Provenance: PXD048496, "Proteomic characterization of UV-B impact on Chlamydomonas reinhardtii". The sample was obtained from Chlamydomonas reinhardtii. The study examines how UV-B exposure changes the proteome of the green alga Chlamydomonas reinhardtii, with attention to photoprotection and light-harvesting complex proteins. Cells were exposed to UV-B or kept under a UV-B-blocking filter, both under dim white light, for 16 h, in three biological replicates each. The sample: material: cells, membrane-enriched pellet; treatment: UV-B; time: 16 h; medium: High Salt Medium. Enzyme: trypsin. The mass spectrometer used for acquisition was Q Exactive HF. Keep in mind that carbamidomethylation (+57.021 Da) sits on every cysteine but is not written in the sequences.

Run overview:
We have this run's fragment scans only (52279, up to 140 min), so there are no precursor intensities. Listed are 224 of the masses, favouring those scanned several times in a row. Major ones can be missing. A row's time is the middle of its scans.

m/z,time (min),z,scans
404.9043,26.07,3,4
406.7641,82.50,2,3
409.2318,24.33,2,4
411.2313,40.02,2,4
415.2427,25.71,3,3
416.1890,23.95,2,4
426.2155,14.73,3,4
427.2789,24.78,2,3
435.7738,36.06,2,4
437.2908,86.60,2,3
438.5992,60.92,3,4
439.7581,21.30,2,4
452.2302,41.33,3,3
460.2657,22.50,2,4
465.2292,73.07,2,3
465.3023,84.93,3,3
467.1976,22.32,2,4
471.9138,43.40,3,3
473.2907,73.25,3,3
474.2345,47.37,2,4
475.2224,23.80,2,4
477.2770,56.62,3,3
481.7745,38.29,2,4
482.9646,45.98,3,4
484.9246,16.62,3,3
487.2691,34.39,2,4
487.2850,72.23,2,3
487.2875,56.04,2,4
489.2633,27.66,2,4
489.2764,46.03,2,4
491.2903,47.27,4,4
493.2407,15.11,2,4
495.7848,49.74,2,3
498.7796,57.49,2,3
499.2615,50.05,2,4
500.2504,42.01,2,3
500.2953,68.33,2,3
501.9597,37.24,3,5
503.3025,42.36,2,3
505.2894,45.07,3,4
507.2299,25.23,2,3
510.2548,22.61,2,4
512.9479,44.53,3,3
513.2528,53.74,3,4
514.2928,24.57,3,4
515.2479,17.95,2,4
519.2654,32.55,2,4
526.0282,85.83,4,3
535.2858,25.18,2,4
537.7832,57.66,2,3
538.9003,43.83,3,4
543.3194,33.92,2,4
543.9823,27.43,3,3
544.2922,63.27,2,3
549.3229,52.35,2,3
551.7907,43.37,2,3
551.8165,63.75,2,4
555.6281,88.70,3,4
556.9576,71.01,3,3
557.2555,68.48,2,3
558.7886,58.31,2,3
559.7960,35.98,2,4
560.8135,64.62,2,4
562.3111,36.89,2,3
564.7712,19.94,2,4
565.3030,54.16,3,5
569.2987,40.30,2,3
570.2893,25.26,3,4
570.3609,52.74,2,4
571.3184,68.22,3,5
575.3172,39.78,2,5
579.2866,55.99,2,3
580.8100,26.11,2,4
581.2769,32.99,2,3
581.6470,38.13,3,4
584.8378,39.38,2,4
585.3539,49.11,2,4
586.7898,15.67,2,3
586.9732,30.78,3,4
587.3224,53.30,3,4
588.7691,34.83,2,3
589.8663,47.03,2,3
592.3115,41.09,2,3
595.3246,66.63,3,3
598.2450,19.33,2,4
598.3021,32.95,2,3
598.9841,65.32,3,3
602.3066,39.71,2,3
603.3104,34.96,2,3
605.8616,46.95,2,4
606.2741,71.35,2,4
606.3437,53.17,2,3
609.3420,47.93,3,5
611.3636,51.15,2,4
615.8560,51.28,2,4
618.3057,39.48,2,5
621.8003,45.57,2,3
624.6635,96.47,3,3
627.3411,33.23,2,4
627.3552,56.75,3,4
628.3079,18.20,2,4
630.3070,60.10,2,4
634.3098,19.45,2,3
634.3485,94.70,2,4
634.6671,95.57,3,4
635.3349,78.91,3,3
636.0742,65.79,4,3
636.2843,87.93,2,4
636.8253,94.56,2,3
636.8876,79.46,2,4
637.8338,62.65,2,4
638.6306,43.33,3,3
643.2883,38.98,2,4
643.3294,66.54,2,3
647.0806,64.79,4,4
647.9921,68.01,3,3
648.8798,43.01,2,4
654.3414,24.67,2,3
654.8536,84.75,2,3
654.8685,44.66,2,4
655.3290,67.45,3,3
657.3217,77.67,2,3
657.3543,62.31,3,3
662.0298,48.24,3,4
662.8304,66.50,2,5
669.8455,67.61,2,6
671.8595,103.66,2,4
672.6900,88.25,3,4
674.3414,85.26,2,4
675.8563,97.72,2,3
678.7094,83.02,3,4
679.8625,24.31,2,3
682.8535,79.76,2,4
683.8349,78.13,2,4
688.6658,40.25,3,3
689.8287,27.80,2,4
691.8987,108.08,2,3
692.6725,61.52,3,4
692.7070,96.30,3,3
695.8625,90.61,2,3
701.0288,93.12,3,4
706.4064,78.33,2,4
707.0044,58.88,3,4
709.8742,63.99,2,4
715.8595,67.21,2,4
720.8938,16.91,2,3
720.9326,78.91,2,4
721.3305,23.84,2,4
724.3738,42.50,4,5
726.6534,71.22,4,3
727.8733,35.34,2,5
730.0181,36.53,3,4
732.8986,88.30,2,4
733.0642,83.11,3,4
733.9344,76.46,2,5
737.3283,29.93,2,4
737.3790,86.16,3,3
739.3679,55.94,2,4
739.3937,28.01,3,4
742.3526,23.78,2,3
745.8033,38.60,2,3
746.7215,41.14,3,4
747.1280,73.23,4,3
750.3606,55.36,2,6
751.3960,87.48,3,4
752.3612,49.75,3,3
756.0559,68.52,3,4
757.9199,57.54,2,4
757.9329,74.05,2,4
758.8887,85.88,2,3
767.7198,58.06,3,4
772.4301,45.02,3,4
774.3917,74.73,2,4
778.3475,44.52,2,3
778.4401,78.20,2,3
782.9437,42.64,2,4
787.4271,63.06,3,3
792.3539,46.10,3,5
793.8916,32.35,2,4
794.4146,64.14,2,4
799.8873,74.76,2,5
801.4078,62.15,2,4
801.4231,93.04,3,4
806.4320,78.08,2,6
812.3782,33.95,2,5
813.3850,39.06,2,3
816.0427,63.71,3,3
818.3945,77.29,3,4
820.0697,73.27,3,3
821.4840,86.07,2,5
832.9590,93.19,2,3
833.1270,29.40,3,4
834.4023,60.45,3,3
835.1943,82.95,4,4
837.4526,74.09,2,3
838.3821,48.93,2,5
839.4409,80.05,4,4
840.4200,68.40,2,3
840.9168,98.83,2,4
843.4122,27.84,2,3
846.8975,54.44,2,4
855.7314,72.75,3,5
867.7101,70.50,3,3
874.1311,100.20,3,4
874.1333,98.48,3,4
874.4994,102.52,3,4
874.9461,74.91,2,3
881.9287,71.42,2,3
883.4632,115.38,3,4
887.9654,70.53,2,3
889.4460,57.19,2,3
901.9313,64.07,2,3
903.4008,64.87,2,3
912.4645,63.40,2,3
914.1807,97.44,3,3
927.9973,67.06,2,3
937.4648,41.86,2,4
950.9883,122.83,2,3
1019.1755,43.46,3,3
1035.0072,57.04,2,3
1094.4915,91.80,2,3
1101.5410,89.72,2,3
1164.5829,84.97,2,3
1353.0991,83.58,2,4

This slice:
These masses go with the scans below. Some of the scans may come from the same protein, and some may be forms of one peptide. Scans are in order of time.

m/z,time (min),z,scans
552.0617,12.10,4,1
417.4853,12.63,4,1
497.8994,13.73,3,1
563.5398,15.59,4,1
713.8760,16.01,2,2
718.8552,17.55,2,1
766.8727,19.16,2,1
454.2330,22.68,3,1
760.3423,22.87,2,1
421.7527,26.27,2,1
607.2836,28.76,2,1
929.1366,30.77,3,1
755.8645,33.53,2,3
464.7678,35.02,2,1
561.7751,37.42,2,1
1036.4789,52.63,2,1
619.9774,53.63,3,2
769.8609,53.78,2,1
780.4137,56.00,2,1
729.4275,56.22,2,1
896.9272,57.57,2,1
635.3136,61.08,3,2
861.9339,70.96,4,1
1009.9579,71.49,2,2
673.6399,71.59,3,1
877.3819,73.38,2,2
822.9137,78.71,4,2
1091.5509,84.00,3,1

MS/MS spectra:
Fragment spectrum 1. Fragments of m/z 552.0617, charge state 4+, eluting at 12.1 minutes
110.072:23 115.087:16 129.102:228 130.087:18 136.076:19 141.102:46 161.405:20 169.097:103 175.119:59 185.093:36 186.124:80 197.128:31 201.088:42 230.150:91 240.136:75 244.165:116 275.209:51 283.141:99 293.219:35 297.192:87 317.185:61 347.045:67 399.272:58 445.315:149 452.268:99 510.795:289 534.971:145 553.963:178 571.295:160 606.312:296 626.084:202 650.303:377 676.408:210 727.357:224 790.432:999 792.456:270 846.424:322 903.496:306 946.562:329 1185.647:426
Match: TKSPAKPAPAAPANLDTEVAKK
Reliability: 90%
Protein: PB1 domain-containing protein (CHLRE_10g430501v5, A0A2K3D9U2)
Peak annotations: 129.102 is y(1)-H2O; 130.087 is y(1)-NH3; 230.150 is b(2); 240.136 is internal-APA; 275.209 is y(2); 283.141 is internal-PAN; 297.192 is internal-PAK; 317.185 is b(3); 445.315 is y(4); 452.268 is y(8)++; 510.795 is b(11)++; 790.432 is y(7); 1185.647 is y(11)

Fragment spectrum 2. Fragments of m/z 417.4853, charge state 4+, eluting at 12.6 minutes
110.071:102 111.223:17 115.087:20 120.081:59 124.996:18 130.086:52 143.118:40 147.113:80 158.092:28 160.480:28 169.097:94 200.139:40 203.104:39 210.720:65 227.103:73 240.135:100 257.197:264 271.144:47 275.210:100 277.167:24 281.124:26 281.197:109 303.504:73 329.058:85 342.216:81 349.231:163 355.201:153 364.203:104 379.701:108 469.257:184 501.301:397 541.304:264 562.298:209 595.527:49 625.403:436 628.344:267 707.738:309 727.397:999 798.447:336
Match: AKLAAGLM(ox)PAPEPEKK
Reliability: 90%
Protein: PB1 domain-containing protein (CHLRE_10g430501v5, A0A2K3D9U2)
Peak annotations: 130.086 is y(1)-NH3; 147.113 is y(1); 169.097 is internal-PA; 200.139 is b(2); 227.103 is internal-PE; 257.197 is y(2)-H2O; 275.210 is y(2); 355.201 is y(6)-H2O++; 364.203 is y(6)++; 501.301 is y(4); 625.403 is b(7); 727.397 is y(6)

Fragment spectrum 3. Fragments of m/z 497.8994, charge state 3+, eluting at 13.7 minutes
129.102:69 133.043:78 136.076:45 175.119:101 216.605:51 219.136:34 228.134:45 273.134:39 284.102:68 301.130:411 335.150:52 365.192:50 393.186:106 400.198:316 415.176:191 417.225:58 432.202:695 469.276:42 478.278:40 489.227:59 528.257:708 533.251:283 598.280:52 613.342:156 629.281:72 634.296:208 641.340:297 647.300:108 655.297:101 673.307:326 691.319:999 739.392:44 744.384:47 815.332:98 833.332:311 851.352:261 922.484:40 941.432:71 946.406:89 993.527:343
Match: YHVQICGTTPCR
Reliability: 99%
Protein: NADH:ubiquinone oxidoreductase 24 kD subunit (CHLRE_10g450400v5, Q6V9B3)
Peak annotations: 133.043 is Imm-C(cam); 136.076 is Imm-Y; 175.119 is y(1); 216.605 is y(3)++; 228.134 is internal-VQ; 273.134 is a(2); 301.130 is b(2); 335.150 is y(2); 365.192 is internal-HVQ; 400.198 is b(3); 415.176 is y(3)-NH3; 432.202 is y(3); 478.278 is internal-HVQI; 528.257 is b(4); 533.251 is y(4); 613.342 is a(5); 634.296 is y(5); 641.340 is b(5); 673.307 is y(6)-H2O; 691.319 is y(6); 833.332 is y(7)-H2O; 851.352 is y(7); 941.432 is b(8)-H2O

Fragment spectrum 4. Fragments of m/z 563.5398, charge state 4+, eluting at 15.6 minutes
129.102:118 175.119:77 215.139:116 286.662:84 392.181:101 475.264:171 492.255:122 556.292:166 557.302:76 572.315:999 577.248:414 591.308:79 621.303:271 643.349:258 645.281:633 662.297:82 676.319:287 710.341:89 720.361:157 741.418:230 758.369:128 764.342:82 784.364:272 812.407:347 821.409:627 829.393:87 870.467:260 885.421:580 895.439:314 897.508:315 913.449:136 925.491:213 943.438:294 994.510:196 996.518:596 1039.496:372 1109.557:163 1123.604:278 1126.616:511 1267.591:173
Match: YKEAVKECTSALEVAPNSVR
Reliability: 90%
Protein: PB1 domain-containing protein (CHLRE_10g430501v5, A0A2K3D9U2)
Peak annotations: 175.119 is y(1); 286.662 is y(5)++; 475.264 is y(4); 572.315 is y(5); 591.308 is b(5); 643.349 is y(6); 758.369 is y(14)-NH3++; 1267.591 is b(11)

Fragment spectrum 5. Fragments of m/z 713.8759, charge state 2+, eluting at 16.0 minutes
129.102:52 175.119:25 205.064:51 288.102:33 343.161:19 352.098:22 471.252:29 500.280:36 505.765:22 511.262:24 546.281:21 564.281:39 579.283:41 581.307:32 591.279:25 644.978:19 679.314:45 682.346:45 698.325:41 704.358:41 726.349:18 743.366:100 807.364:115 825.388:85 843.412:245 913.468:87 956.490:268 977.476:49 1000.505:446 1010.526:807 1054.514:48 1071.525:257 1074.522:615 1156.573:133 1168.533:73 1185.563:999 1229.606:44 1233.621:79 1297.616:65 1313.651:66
Match: LKNDIQPWQER
Reliability: 99%
Protein: Photosystem II CP43 reaction center protein (psbC, P10898)
Peak annotations: 175.119 is y(1); 343.161 is internal-NDI; 471.252 is b(4); 698.325 is y(5)-NH3; 825.388 is y(6)-H2O; 843.412 is y(6); 956.490 is y(7); 1054.514 is y(8)-NH3; 1071.525 is y(8); 1168.533 is y(9)-NH3; 1185.563 is y(9); 1313.651 is y(10)

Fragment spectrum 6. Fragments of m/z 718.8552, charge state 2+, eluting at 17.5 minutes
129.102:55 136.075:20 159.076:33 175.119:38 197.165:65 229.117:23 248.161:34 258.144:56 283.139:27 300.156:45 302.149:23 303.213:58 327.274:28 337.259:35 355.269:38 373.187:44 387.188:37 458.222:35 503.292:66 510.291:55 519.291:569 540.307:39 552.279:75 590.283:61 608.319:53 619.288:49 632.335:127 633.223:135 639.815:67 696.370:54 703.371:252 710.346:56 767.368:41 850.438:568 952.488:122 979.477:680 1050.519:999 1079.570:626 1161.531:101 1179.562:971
Match: SAVEAEFAEAEKR
Reliability: 99%
Protein: PB1 domain-containing protein (CHLRE_10g430501v5, A0A2K3D9U2)
Peak annotations: 159.076 is b(2); 175.119 is y(1); 229.117 is internal-VE; 258.144 is b(3); 300.156 is internal-AVE; 303.213 is y(2); 387.188 is b(4); 458.222 is b(5); 503.292 is y(4); 590.283 is y(10)++; 632.335 is y(5); 639.815 is y(11)++; 703.371 is y(6); 710.346 is precursor-NH3++; 850.438 is y(7); 979.477 is y(8); 1050.519 is y(9); 1179.562 is y(10)

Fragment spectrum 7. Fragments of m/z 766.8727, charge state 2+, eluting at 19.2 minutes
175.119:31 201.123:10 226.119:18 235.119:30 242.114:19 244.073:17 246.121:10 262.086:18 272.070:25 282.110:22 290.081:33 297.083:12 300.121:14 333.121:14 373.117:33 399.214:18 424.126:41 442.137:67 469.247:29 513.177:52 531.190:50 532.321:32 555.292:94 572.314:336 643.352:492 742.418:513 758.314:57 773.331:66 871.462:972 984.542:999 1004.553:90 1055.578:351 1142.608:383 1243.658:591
Compared with scan 4, the neutral mass is about 718.40 Da lighter. Shared peaks include scan 4's y(1), y(5) and y(6).
Match: ECTSALEVAPNSVR
Reliability: 99%
Protein: PB1 domain-containing protein (CHLRE_10g430501v5, A0A2K3D9U2)
Peak annotations: 175.119 is y(1); 262.086 is a(2); 272.070 is b(2)-H2O; 290.081 is b(2); 373.117 is b(3)-H2O; 531.190 is b(5)-H2O; 555.292 is y(5)-NH3; 572.314 is y(5); 643.352 is y(6); 742.418 is y(7); 871.462 is y(8); 984.542 is y(9); 1055.578 is y(10); 1142.608 is y(11); 1243.658 is y(12)

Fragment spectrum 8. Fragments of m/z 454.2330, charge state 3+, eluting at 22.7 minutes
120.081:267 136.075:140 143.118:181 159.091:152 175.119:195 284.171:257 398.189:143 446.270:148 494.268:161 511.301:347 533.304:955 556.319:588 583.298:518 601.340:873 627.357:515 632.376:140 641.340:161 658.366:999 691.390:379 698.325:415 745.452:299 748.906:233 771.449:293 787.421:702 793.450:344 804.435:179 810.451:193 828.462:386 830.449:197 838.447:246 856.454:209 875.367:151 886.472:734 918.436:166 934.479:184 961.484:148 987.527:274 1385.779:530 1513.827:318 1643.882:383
Match: ATNSTDIFNIHK
Reliability: 99%
Protein: NADH:ubiquinone oxidoreductase 24 kD subunit (CHLRE_10g450400v5, Q6V9B3)
Peak annotations: 120.081 is Imm-F; 284.171 is y(2); 494.268 is y(8)++; 511.301 is y(4); 641.340 is y(5)-NH3; 658.366 is y(5); 771.449 is y(6); 886.472 is y(7); 987.527 is y(8)

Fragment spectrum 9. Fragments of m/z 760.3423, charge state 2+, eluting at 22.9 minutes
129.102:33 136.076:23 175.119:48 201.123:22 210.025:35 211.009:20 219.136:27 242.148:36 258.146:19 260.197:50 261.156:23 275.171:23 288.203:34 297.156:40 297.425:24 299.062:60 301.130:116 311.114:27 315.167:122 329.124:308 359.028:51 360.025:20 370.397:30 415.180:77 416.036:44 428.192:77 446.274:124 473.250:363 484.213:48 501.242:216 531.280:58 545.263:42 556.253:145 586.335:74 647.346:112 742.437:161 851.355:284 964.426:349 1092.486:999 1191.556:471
Against scan 3, the neutral mass is about 27.99 Da heavier. Shared peaks include scan 3's y(1) and y(7). Moved by the same mass: scan 3's b(2) to 329.124, b(3) to 428.192, b(4) to 556.253.
Match: (fo)-YHVQICGTTPCR
Reliability: 85%
Protein: NADH:ubiquinone oxidoreductase 24 kD subunit (CHLRE_10g450400v5, Q6V9B3)
Peak annotations: 136.076 is Imm-Y; 175.119 is y(1); 242.148 is internal-QI; 301.130 is a(2); 311.114 is b(2)-H2O; 329.124 is b(2); 415.180 is b(6)++; 428.192 is b(3); 556.253 is b(4); 851.355 is y(7); 964.426 is y(8); 1092.486 is y(9); 1191.556 is y(10)

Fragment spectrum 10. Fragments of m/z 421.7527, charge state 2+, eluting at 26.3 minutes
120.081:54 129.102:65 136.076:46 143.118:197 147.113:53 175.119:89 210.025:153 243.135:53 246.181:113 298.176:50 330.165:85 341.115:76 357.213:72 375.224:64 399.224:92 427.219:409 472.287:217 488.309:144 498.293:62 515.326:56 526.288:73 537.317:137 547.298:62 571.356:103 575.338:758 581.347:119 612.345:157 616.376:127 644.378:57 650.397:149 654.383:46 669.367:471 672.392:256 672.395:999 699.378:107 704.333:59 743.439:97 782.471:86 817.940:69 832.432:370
Match: GLPSLEVK
Reliability: 99%
Protein: PB1 domain-containing protein (CHLRE_10g430501v5, A0A2K3D9U2)
Peak annotations: 129.102 is y(1)-H2O; 143.118 is a(2); 147.113 is y(1); 246.181 is y(2); 298.176 is internal-LPS; 330.165 is internal-SLE; 357.213 is y(3)-H2O; 375.224 is y(3); 427.219 is internal-PSLE; 488.309 is y(4); 526.288 is internal-PSLEV; 575.338 is y(5); 654.383 is y(6)-H2O; 672.392 is y(6)

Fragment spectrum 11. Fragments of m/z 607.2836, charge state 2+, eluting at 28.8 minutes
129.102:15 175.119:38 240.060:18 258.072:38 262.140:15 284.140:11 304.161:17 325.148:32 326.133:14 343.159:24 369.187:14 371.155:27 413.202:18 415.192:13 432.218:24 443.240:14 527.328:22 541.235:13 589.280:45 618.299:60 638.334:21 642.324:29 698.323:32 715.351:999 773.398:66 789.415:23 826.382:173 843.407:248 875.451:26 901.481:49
Against scan 5, this peptide measures about 213.18 Da lighter. Recurring here: that scan's y(1) and y(6). Moved by the same mass: that scan's b(4) to 258.072 (b(2) here).
Match: (fo)-NDIQPWQER
Reliability: 90%
Protein: Photosystem II CP43 reaction center protein (psbC, P10898)
Peak annotations: 175.119 is y(1); 240.060 is b(2)-H2O; 258.072 is b(2); 284.140 is internal-PW; 304.161 is y(2); 343.159 is a(3); 371.155 is b(3); 413.202 is y(6)-H2O++; 415.192 is y(3)-NH3; 432.218 is y(3); 618.299 is y(4); 698.323 is y(5)-NH3; 715.351 is y(5); 826.382 is y(6)-NH3; 843.407 is y(6)

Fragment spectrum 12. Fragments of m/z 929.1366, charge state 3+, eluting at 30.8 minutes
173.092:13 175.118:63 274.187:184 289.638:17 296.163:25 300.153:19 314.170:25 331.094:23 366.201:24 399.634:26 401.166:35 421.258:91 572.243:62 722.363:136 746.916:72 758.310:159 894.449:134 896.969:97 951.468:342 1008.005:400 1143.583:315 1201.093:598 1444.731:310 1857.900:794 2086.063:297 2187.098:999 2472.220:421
Match: EALADVTAINKTDLASPETQEQERR
Reliability: 90%
Protein: PB1 domain-containing protein (CHLRE_10g430501v5, A0A2K3D9U2)
Peak annotations: 173.092 is a(2); 175.118 is y(1); 296.163 is b(3)-H2O; 300.153 is internal-LAD; 314.170 is b(3); 722.363 is y(12)++; 894.449 is y(15)++; 951.468 is y(16)++; 1008.005 is y(17)++; 1143.583 is y(20)++; 1201.093 is y(21)++; 2086.063 is y(18); 2187.098 is y(19); 2472.220 is y(22)

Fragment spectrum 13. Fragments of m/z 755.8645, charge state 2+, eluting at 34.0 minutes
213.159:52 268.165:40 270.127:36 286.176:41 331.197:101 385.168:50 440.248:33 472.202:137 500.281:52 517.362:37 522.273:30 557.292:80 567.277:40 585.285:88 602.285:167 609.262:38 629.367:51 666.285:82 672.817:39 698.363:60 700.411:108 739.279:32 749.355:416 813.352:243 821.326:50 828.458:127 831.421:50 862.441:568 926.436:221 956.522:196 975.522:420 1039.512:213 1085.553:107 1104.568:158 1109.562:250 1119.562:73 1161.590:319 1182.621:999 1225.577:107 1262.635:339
Match: SPTGEIIFGGETM(ox)R
Reliability: 90%
Protein: Photosystem II CP43 reaction center protein (psbC, P10898)
Peak annotations: 472.202 is b(5); 557.292 is a(6); 567.277 is b(6)-H2O; 585.285 is b(6); 602.285 is y(6)-CH4SO; 609.262 is y(5); 666.285 is y(6); 698.363 is b(7); 749.355 is y(7)-CH4SO; 813.352 is y(7); 862.441 is y(8)-CH4SO; 926.436 is y(8); 975.522 is y(9)-CH4SO; 1039.512 is y(9); 1104.568 is y(10)-CH4SO; 1161.590 is y(11)-CH4SO; 1225.577 is y(11); 1262.635 is y(12)-CH4SO
Apparently also in the isolation window: LVIPEQQAALQAAR, 2+, precursor 754.43. Ions: 213.159 is b(2); 629.367 is y(6); 700.411 is y(7); 956.522 is y(9); 1182.621 is y(11)

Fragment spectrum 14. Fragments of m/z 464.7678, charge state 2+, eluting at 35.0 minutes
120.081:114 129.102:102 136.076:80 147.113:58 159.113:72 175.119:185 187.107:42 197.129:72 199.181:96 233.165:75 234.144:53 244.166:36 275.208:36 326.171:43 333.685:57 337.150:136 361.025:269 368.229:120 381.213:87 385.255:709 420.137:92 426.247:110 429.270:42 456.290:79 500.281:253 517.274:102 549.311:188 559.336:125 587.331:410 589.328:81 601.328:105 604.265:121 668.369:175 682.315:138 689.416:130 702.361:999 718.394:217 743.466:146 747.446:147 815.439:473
Match: LLDMAPIR
Reliability: 99%
Protein: NADH:ubiquinone oxidoreductase 24 kD subunit (CHLRE_10g450400v5, Q6V9B3)
Peak annotations: 175.119 is y(1); 199.181 is a(2); 368.229 is y(3)-NH3; 385.255 is y(3); 456.290 is y(4); 587.331 is y(5); 702.361 is y(6); 815.439 is y(7)

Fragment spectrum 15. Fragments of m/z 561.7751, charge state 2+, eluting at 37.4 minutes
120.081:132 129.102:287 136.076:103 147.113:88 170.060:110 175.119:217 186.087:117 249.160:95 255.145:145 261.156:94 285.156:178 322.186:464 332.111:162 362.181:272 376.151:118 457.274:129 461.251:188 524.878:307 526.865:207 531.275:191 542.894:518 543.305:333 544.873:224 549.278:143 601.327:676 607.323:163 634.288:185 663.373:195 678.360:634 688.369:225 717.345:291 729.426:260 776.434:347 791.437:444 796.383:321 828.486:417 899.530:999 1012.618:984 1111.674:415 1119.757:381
Match: SDEIAIGDFR
Reliability: 99%
Protein: Protein kinase domain-containing protein (CHLRE_03g168150v5, A0A2K3DWW9)
Peak annotations: 120.081 is Imm-F; 175.119 is y(1); 322.186 is y(2); 332.111 is b(3); 607.323 is y(5); 678.360 is y(6); 791.437 is y(7)

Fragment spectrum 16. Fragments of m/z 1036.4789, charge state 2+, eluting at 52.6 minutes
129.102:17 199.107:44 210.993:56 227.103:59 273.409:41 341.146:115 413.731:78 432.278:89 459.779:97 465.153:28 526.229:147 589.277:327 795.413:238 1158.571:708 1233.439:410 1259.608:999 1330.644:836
Match: DTPENNAATSFEFSEATLK
Reliability: 90%
Protein: NADH:ubiquinone oxidoreductase 24 kD subunit (CHLRE_10g450400v5, Q6V9B3)
Peak annotations: 129.102 is y(1)-H2O; 199.107 is internal-TP; 227.103 is internal-PE; 341.146 is internal-PEN; 432.278 is y(4); 795.413 is y(7); 1158.571 is y(10); 1259.608 is y(11); 1330.644 is y(12)

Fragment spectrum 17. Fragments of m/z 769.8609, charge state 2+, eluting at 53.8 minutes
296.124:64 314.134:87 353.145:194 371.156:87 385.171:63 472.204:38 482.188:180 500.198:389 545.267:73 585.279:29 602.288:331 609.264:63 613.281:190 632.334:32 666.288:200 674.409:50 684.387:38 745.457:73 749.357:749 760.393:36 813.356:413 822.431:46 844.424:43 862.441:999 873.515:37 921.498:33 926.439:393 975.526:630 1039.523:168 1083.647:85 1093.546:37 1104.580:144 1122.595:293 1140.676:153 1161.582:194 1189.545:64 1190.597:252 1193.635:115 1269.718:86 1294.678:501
Compared with scan 13, the neutral mass is about 27.99 Da heavier. Recurring here: that scan's y(5), y(6), y(7), y(8) and y(9). Moved by the same mass: scan 13's b(5) to 500.198, b(6) to 613.281.
Match: (fo)-SPTGEIIFGGETM(ox)R
Reliability: 90%
Protein: Photosystem II CP43 reaction center protein (psbC, P10898)
Peak annotations: 296.124 is b(3)-H2O; 314.134 is b(3); 353.145 is b(4)-H2O; 371.156 is b(4); 385.171 is internal-PTGE; 472.204 is a(5); 482.188 is b(5)-H2O; 500.198 is b(5); 545.267 is y(5)-CH4SO; 602.288 is y(6)-CH4SO; 609.264 is y(5); 613.281 is b(6); 666.288 is y(6); 749.357 is y(7)-CH4SO; 813.356 is y(7); 862.441 is y(8)-CH4SO; 926.439 is y(8); 975.526 is y(9)-CH4SO; 1039.523 is y(9); 1161.582 is y(11)-CH4SO

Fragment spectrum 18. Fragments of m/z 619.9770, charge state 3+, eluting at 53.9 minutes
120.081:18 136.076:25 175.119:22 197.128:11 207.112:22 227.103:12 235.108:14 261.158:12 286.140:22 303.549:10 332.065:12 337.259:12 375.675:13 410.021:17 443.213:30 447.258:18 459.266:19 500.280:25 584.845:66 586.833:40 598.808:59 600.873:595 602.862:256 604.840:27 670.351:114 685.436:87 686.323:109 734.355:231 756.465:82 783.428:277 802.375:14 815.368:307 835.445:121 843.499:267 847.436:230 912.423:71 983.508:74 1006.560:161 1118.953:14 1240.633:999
Match: GIDRFD(-h2o)EPVLSM(ox)RPLD
Reliability: 35%
Protein: Photosystem II CP43 reaction center protein (psbC, P10898), if the peptide is right
Peak annotations: 120.081 is Imm-F; 286.140 is b(3); 500.280 is y(4); 670.351 is y(6)-CH4SO; 686.323 is b(6); 734.355 is y(6); 815.368 is b(7); 847.436 is y(7); 912.423 is b(8)

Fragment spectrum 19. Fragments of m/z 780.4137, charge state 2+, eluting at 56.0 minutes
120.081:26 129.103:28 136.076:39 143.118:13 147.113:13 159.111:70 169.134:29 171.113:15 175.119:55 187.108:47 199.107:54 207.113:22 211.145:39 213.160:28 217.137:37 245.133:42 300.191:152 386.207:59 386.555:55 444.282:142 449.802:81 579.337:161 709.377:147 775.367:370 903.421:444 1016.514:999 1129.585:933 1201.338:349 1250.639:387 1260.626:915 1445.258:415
Match: SVLMLLQNANTAER
Reliability: 99%
Protein: Dolichyl-diphosphooligosaccharide--protein glycosyltransferase 48 kDa subunit (CHLRE_14g614100v5, A0A2K3CXI7)
Peak annotations: 159.111 is a(2); 175.119 is y(1); 187.108 is b(2); 213.160 is internal-VL; 217.137 is internal-LM-CO; 245.133 is internal-LM; 300.191 is b(3); 775.367 is y(7); 903.421 is y(8); 1016.514 is y(9); 1129.585 is y(10); 1260.626 is y(11)

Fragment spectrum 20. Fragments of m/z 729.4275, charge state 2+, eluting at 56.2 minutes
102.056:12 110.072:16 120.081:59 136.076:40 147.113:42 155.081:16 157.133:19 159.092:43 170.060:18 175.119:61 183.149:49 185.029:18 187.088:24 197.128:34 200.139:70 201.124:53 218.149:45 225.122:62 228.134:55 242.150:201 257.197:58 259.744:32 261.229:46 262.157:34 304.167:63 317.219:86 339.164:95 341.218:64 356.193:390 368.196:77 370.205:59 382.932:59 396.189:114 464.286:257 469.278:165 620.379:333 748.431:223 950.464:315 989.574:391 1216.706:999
Match: LQNLLQQGVFVAK
Reliability: 99%
Protein: PB1 domain-containing protein (CHLRE_10g430501v5, A0A2K3D9U2)
Peak annotations: 120.081 is Imm-F; 147.113 is y(1); 200.139 is y(2)-H2O; 201.124 is y(2)-NH3; 218.149 is y(2); 225.122 is b(2)-NH3; 228.134 is internal-NL; 242.150 is b(2); 304.167 is internal-GVF; 317.219 is y(3); 339.164 is b(3)-NH3; 341.218 is internal-NLL; 356.193 is b(3); 464.286 is y(4); 469.278 is b(4); 620.379 is y(6); 748.431 is y(7); 989.574 is y(9); 1216.706 is y(11)

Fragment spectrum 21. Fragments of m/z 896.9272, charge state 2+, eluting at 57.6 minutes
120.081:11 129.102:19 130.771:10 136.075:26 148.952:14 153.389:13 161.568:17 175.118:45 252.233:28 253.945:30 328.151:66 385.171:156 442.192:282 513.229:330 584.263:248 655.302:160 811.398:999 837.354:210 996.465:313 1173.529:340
Match: (fo)-VAEGGAAAAAANPGEFSFK
Reliability: 40%
Protein: PB1 domain-containing protein (CHLRE_10g430501v5, A0A2K3D9U2), if the peptide is right
Peak annotations: 120.081 is Imm-F; 129.102 is y(1)-H2O; 328.151 is b(3); 385.171 is b(4); 442.192 is b(5); 513.229 is b(6); 584.263 is b(7); 655.302 is b(8); 811.398 is y(7); 996.465 is y(9)

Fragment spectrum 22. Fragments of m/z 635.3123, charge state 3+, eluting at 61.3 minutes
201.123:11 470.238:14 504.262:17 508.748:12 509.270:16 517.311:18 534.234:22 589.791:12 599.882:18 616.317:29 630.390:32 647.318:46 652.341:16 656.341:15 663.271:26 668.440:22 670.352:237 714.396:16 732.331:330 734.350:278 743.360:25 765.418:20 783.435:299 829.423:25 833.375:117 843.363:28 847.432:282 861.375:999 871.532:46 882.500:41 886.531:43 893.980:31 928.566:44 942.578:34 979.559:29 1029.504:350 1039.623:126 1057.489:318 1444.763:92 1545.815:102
Match: (fo)-GIDRFDEPVLSM(ox)RPLD
Reliability: 35%
Protein: Photosystem II CP43 reaction center protein (psbC, P10898), if the peptide is right
Peak annotations: 201.123 is internal-LS; 470.238 is b(4); 504.262 is internal-LSM(ox)R; 534.234 is internal-DRFD; 647.318 is y(5); 670.352 is y(6)-CH4SO; 732.331 is b(6); 734.350 is y(6); 783.435 is y(7)-CH4SO; 829.423 is y(7)-H2O; 833.375 is a(7); 843.363 is b(7)-H2O; 847.432 is y(7); 861.375 is b(7); 882.500 is y(8)-CH4SO; 979.559 is y(9)-CH4SO; 1029.504 is a(9); 1057.489 is b(9)

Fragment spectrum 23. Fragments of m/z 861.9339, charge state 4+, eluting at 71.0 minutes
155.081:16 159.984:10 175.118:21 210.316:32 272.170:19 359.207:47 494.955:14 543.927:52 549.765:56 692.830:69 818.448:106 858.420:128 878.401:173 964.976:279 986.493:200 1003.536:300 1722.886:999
Match: RAAEYM(ox)THAPLGSLNSVGGVATEINAVNFVSPR
Reliability: 60%
Protein: Photosystem II CP43 reaction center protein (psbC, P10898), if the peptide is right
Peak annotations: 175.118 is y(1); 272.170 is y(2); 359.207 is y(3); 692.830 is b(13)-NH3++; 818.448 is y(7); 858.420 is b(16)++; 964.976 is b(19)++; 986.493 is y(9)-NH3; 1003.536 is y(9); 1722.886 is precursor++

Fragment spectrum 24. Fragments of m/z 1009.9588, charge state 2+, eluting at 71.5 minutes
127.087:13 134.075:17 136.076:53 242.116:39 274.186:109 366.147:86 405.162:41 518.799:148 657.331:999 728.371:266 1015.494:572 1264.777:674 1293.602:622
Match: AMYFGGVYDTWAPGGGDVR
Reliability: 90%
Protein: Photosystem II CP43 reaction center protein (psbC, P10898)
Peak annotations: 136.076 is Imm-Y; 274.186 is y(2); 366.147 is b(3); 657.331 is y(7); 728.371 is y(8); 1015.494 is y(10); 1293.602 is y(12)

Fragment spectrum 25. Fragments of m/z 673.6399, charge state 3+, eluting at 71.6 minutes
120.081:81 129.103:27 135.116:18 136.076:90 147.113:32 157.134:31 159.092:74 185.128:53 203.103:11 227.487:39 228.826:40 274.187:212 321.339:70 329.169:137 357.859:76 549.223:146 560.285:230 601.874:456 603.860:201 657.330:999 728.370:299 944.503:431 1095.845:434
Same neutral mass as scan 24, at another charge and at about the same time. Shared peaks include that scan's y(2), y(7) and y(8).
Match: AMYFGGVYDTWAPGGGDVR
Reliability: 60%
Protein: Photosystem II CP43 reaction center protein (psbC, P10898), if the peptide is right
Peak annotations: 120.081 is Imm-F; 136.076 is Imm-Y; 159.092 is Imm-W; 274.187 is y(2); 329.169 is y(7)++; 560.285 is y(6); 657.330 is y(7); 728.370 is y(8)

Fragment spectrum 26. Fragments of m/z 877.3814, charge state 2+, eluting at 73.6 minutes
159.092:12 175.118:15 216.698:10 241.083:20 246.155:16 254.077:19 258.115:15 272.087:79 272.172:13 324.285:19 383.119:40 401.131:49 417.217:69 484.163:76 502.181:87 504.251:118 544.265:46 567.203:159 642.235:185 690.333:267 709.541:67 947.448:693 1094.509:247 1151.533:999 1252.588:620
Match: (fo)-DQETTGFAWWSGNAR
Reliability: 85%
Protein: Photosystem II CP43 reaction center protein (psbC, P10898)
Peak annotations: 159.092 is Imm-W; 175.118 is y(1); 246.155 is y(2); 254.077 is b(2)-H2O; 272.087 is b(2); 383.119 is b(3)-H2O; 401.131 is b(3); 417.217 is y(4); 484.163 is b(4)-H2O; 502.181 is b(4); 504.251 is y(5); 642.235 is b(6)-H2O; 690.333 is y(6); 947.448 is y(8); 1094.509 is y(9); 1151.533 is y(10); 1252.588 is y(11)

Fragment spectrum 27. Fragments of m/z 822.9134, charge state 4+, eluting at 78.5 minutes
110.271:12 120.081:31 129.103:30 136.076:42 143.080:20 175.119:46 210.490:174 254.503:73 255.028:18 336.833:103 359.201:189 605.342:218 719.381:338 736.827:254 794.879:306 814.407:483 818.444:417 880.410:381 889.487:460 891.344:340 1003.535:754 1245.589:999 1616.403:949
Match: AAEYM(ox)THAPLGSLNSVGGVATEINAVNFVSPR
Reliability: 90%
Protein: Photosystem II CP43 reaction center protein (psbC, P10898)
Peak annotations: 120.081 is Imm-F; 136.076 is Imm-Y; 143.080 is b(2); 175.119 is y(1); 359.201 is y(3); 605.342 is y(5); 719.381 is y(6); 818.444 is y(7); 889.487 is y(8); 1003.535 is y(9)

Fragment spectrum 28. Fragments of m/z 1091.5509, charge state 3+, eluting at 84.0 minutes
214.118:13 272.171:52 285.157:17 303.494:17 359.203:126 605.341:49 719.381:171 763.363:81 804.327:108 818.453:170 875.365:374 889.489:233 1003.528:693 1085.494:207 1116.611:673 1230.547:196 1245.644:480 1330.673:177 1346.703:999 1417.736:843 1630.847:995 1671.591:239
Compared with scan 27, this peptide measures about 15.99 Da lighter. Shared peaks include scan 27's y(3), y(5), y(6), y(7), y(8) and y(9).
Match: AAEYMTHAPLGSLNSVGGVATEINAVNFVSPR
Reliability: 90%
Protein: Photosystem II CP43 reaction center protein (psbC, P10898)
Peak annotations: 214.118 is internal-VN; 272.171 is y(2); 285.157 is internal-NAV; 359.203 is y(3); 605.341 is y(5); 719.381 is y(6); 763.363 is b(15)-H2O++; 804.327 is b(7); 818.453 is y(7); 875.365 is b(8); 889.489 is y(8); 1003.528 is y(9); 1085.494 is b(10); 1116.611 is y(10); 1245.644 is y(11); 1346.703 is y(12); 1417.736 is y(13); 1630.847 is y(16)

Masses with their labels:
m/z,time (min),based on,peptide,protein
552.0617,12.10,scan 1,TKSPAKPAPAAPANLDTEVAKK,PB1 domain-containing protein (A0A2K3D9U2)
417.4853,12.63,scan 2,AKLAAGLM(ox)PAPEPEKK,PB1 domain-containing protein (A0A2K3D9U2)
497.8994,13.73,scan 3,YHVQICGTTPCR,NADH:ubiquinone oxidoreductase 24 kD subunit (Q6V9B3)
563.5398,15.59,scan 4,YKEAVKECTSALEVAPNSVR,PB1 domain-containing protein (A0A2K3D9U2)
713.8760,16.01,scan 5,LKNDIQPWQER,psbC
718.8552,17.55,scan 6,SAVEAEFAEAEKR,PB1 domain-containing protein (A0A2K3D9U2)
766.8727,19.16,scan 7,ECTSALEVAPNSVR,PB1 domain-containing protein (A0A2K3D9U2)
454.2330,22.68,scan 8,ATNSTDIFNIHK,NADH:ubiquinone oxidoreductase 24 kD subunit (Q6V9B3)
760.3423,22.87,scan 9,(fo)-YHVQICGTTPCR,NADH:ubiquinone oxidoreductase 24 kD subunit (Q6V9B3)
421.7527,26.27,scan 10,GLPSLEVK,PB1 domain-containing protein (A0A2K3D9U2)
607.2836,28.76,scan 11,(fo)-NDIQPWQER,psbC
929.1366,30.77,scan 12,EALADVTAINKTDLASPETQEQERR,PB1 domain-containing protein (A0A2K3D9U2)
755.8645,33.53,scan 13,SPTGEIIFGGETM(ox)R,psbC
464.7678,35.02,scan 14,LLDMAPIR,NADH:ubiquinone oxidoreductase 24 kD subunit (Q6V9B3)
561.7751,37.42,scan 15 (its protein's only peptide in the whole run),SDEIAIGDFR,Protein kinase domain-containing protein (A0A2K3DWW9) (rests on one peptide)
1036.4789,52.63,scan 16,DTPENNAATSFEFSEATLK,NADH:ubiquinone oxidoreductase 24 kD subunit (Q6V9B3)
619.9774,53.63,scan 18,GIDRFD(-h2o)EPVLSM(ox)RPLD (only a guess),"psbC, if the peptide is right"
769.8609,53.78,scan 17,(fo)-SPTGEIIFGGETM(ox)R,psbC
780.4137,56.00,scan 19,SVLMLLQNANTAER,Dolichyl-diphosphooligosaccharide--protein glycosyltransferase 48 kDa subunit (A0A2K3CXI7)
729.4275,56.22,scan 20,LQNLLQQGVFVAK,PB1 domain-containing protein (A0A2K3D9U2)
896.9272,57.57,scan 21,(fo)-VAEGGAAAAAANPGEFSFK (only a guess),"PB1 domain-containing protein (A0A2K3D9U2), if the peptide is right"
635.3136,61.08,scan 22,(fo)-GIDRFDEPVLSM(ox)RPLD (only a guess),"psbC, if the peptide is right"
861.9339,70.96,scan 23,RAAEYM(ox)THAPLGSLNSVGGVATEINAVNFVSPR (uncertain),"psbC, if the peptide is right"
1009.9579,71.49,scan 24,AMYFGGVYDTWAPGGGDVR,psbC
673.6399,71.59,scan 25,AMYFGGVYDTWAPGGGDVR (uncertain),"psbC, if the peptide is right"
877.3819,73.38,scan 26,(fo)-DQETTGFAWWSGNAR,psbC
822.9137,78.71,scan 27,AAEYM(ox)THAPLGSLNSVGGVATEINAVNFVSPR,psbC
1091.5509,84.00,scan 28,AAEYMTHAPLGSLNSVGGVATEINAVNFVSPR,psbC

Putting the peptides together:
- Scans 1, 2, 4, 6, 7, 10, 12 and 20: 8 peptides of PB1 domain-containing protein (CHLRE_10g430501v5, A0A2K3D9U2). These scans cover residues 6-27, 82-101, 118-142, 188-200, 435-447, 473-488 and 679-686 of its 690 residues. Scan 21 may belong here too.
- Scans 3, 8, 9, 14 and 16: 4 peptides of NADH:ubiquinone oxidoreductase 24 kD subunit (CHLRE_10g450400v5, Q6V9B3). These scans cover residues 41-71, 115-122 and 141-152 of its 282 residues.
- Scans 5, 11, 13, 17, 24, 26, 27 and 28: 6 peptides of Photosystem II CP43 reaction center protein (psbC, P10898). These scans cover residues 15-29, 167-185, 332-345, 368-378 and 380-411 of its 461 residues. Scans 18, 22, 23 and 25 may belong here too.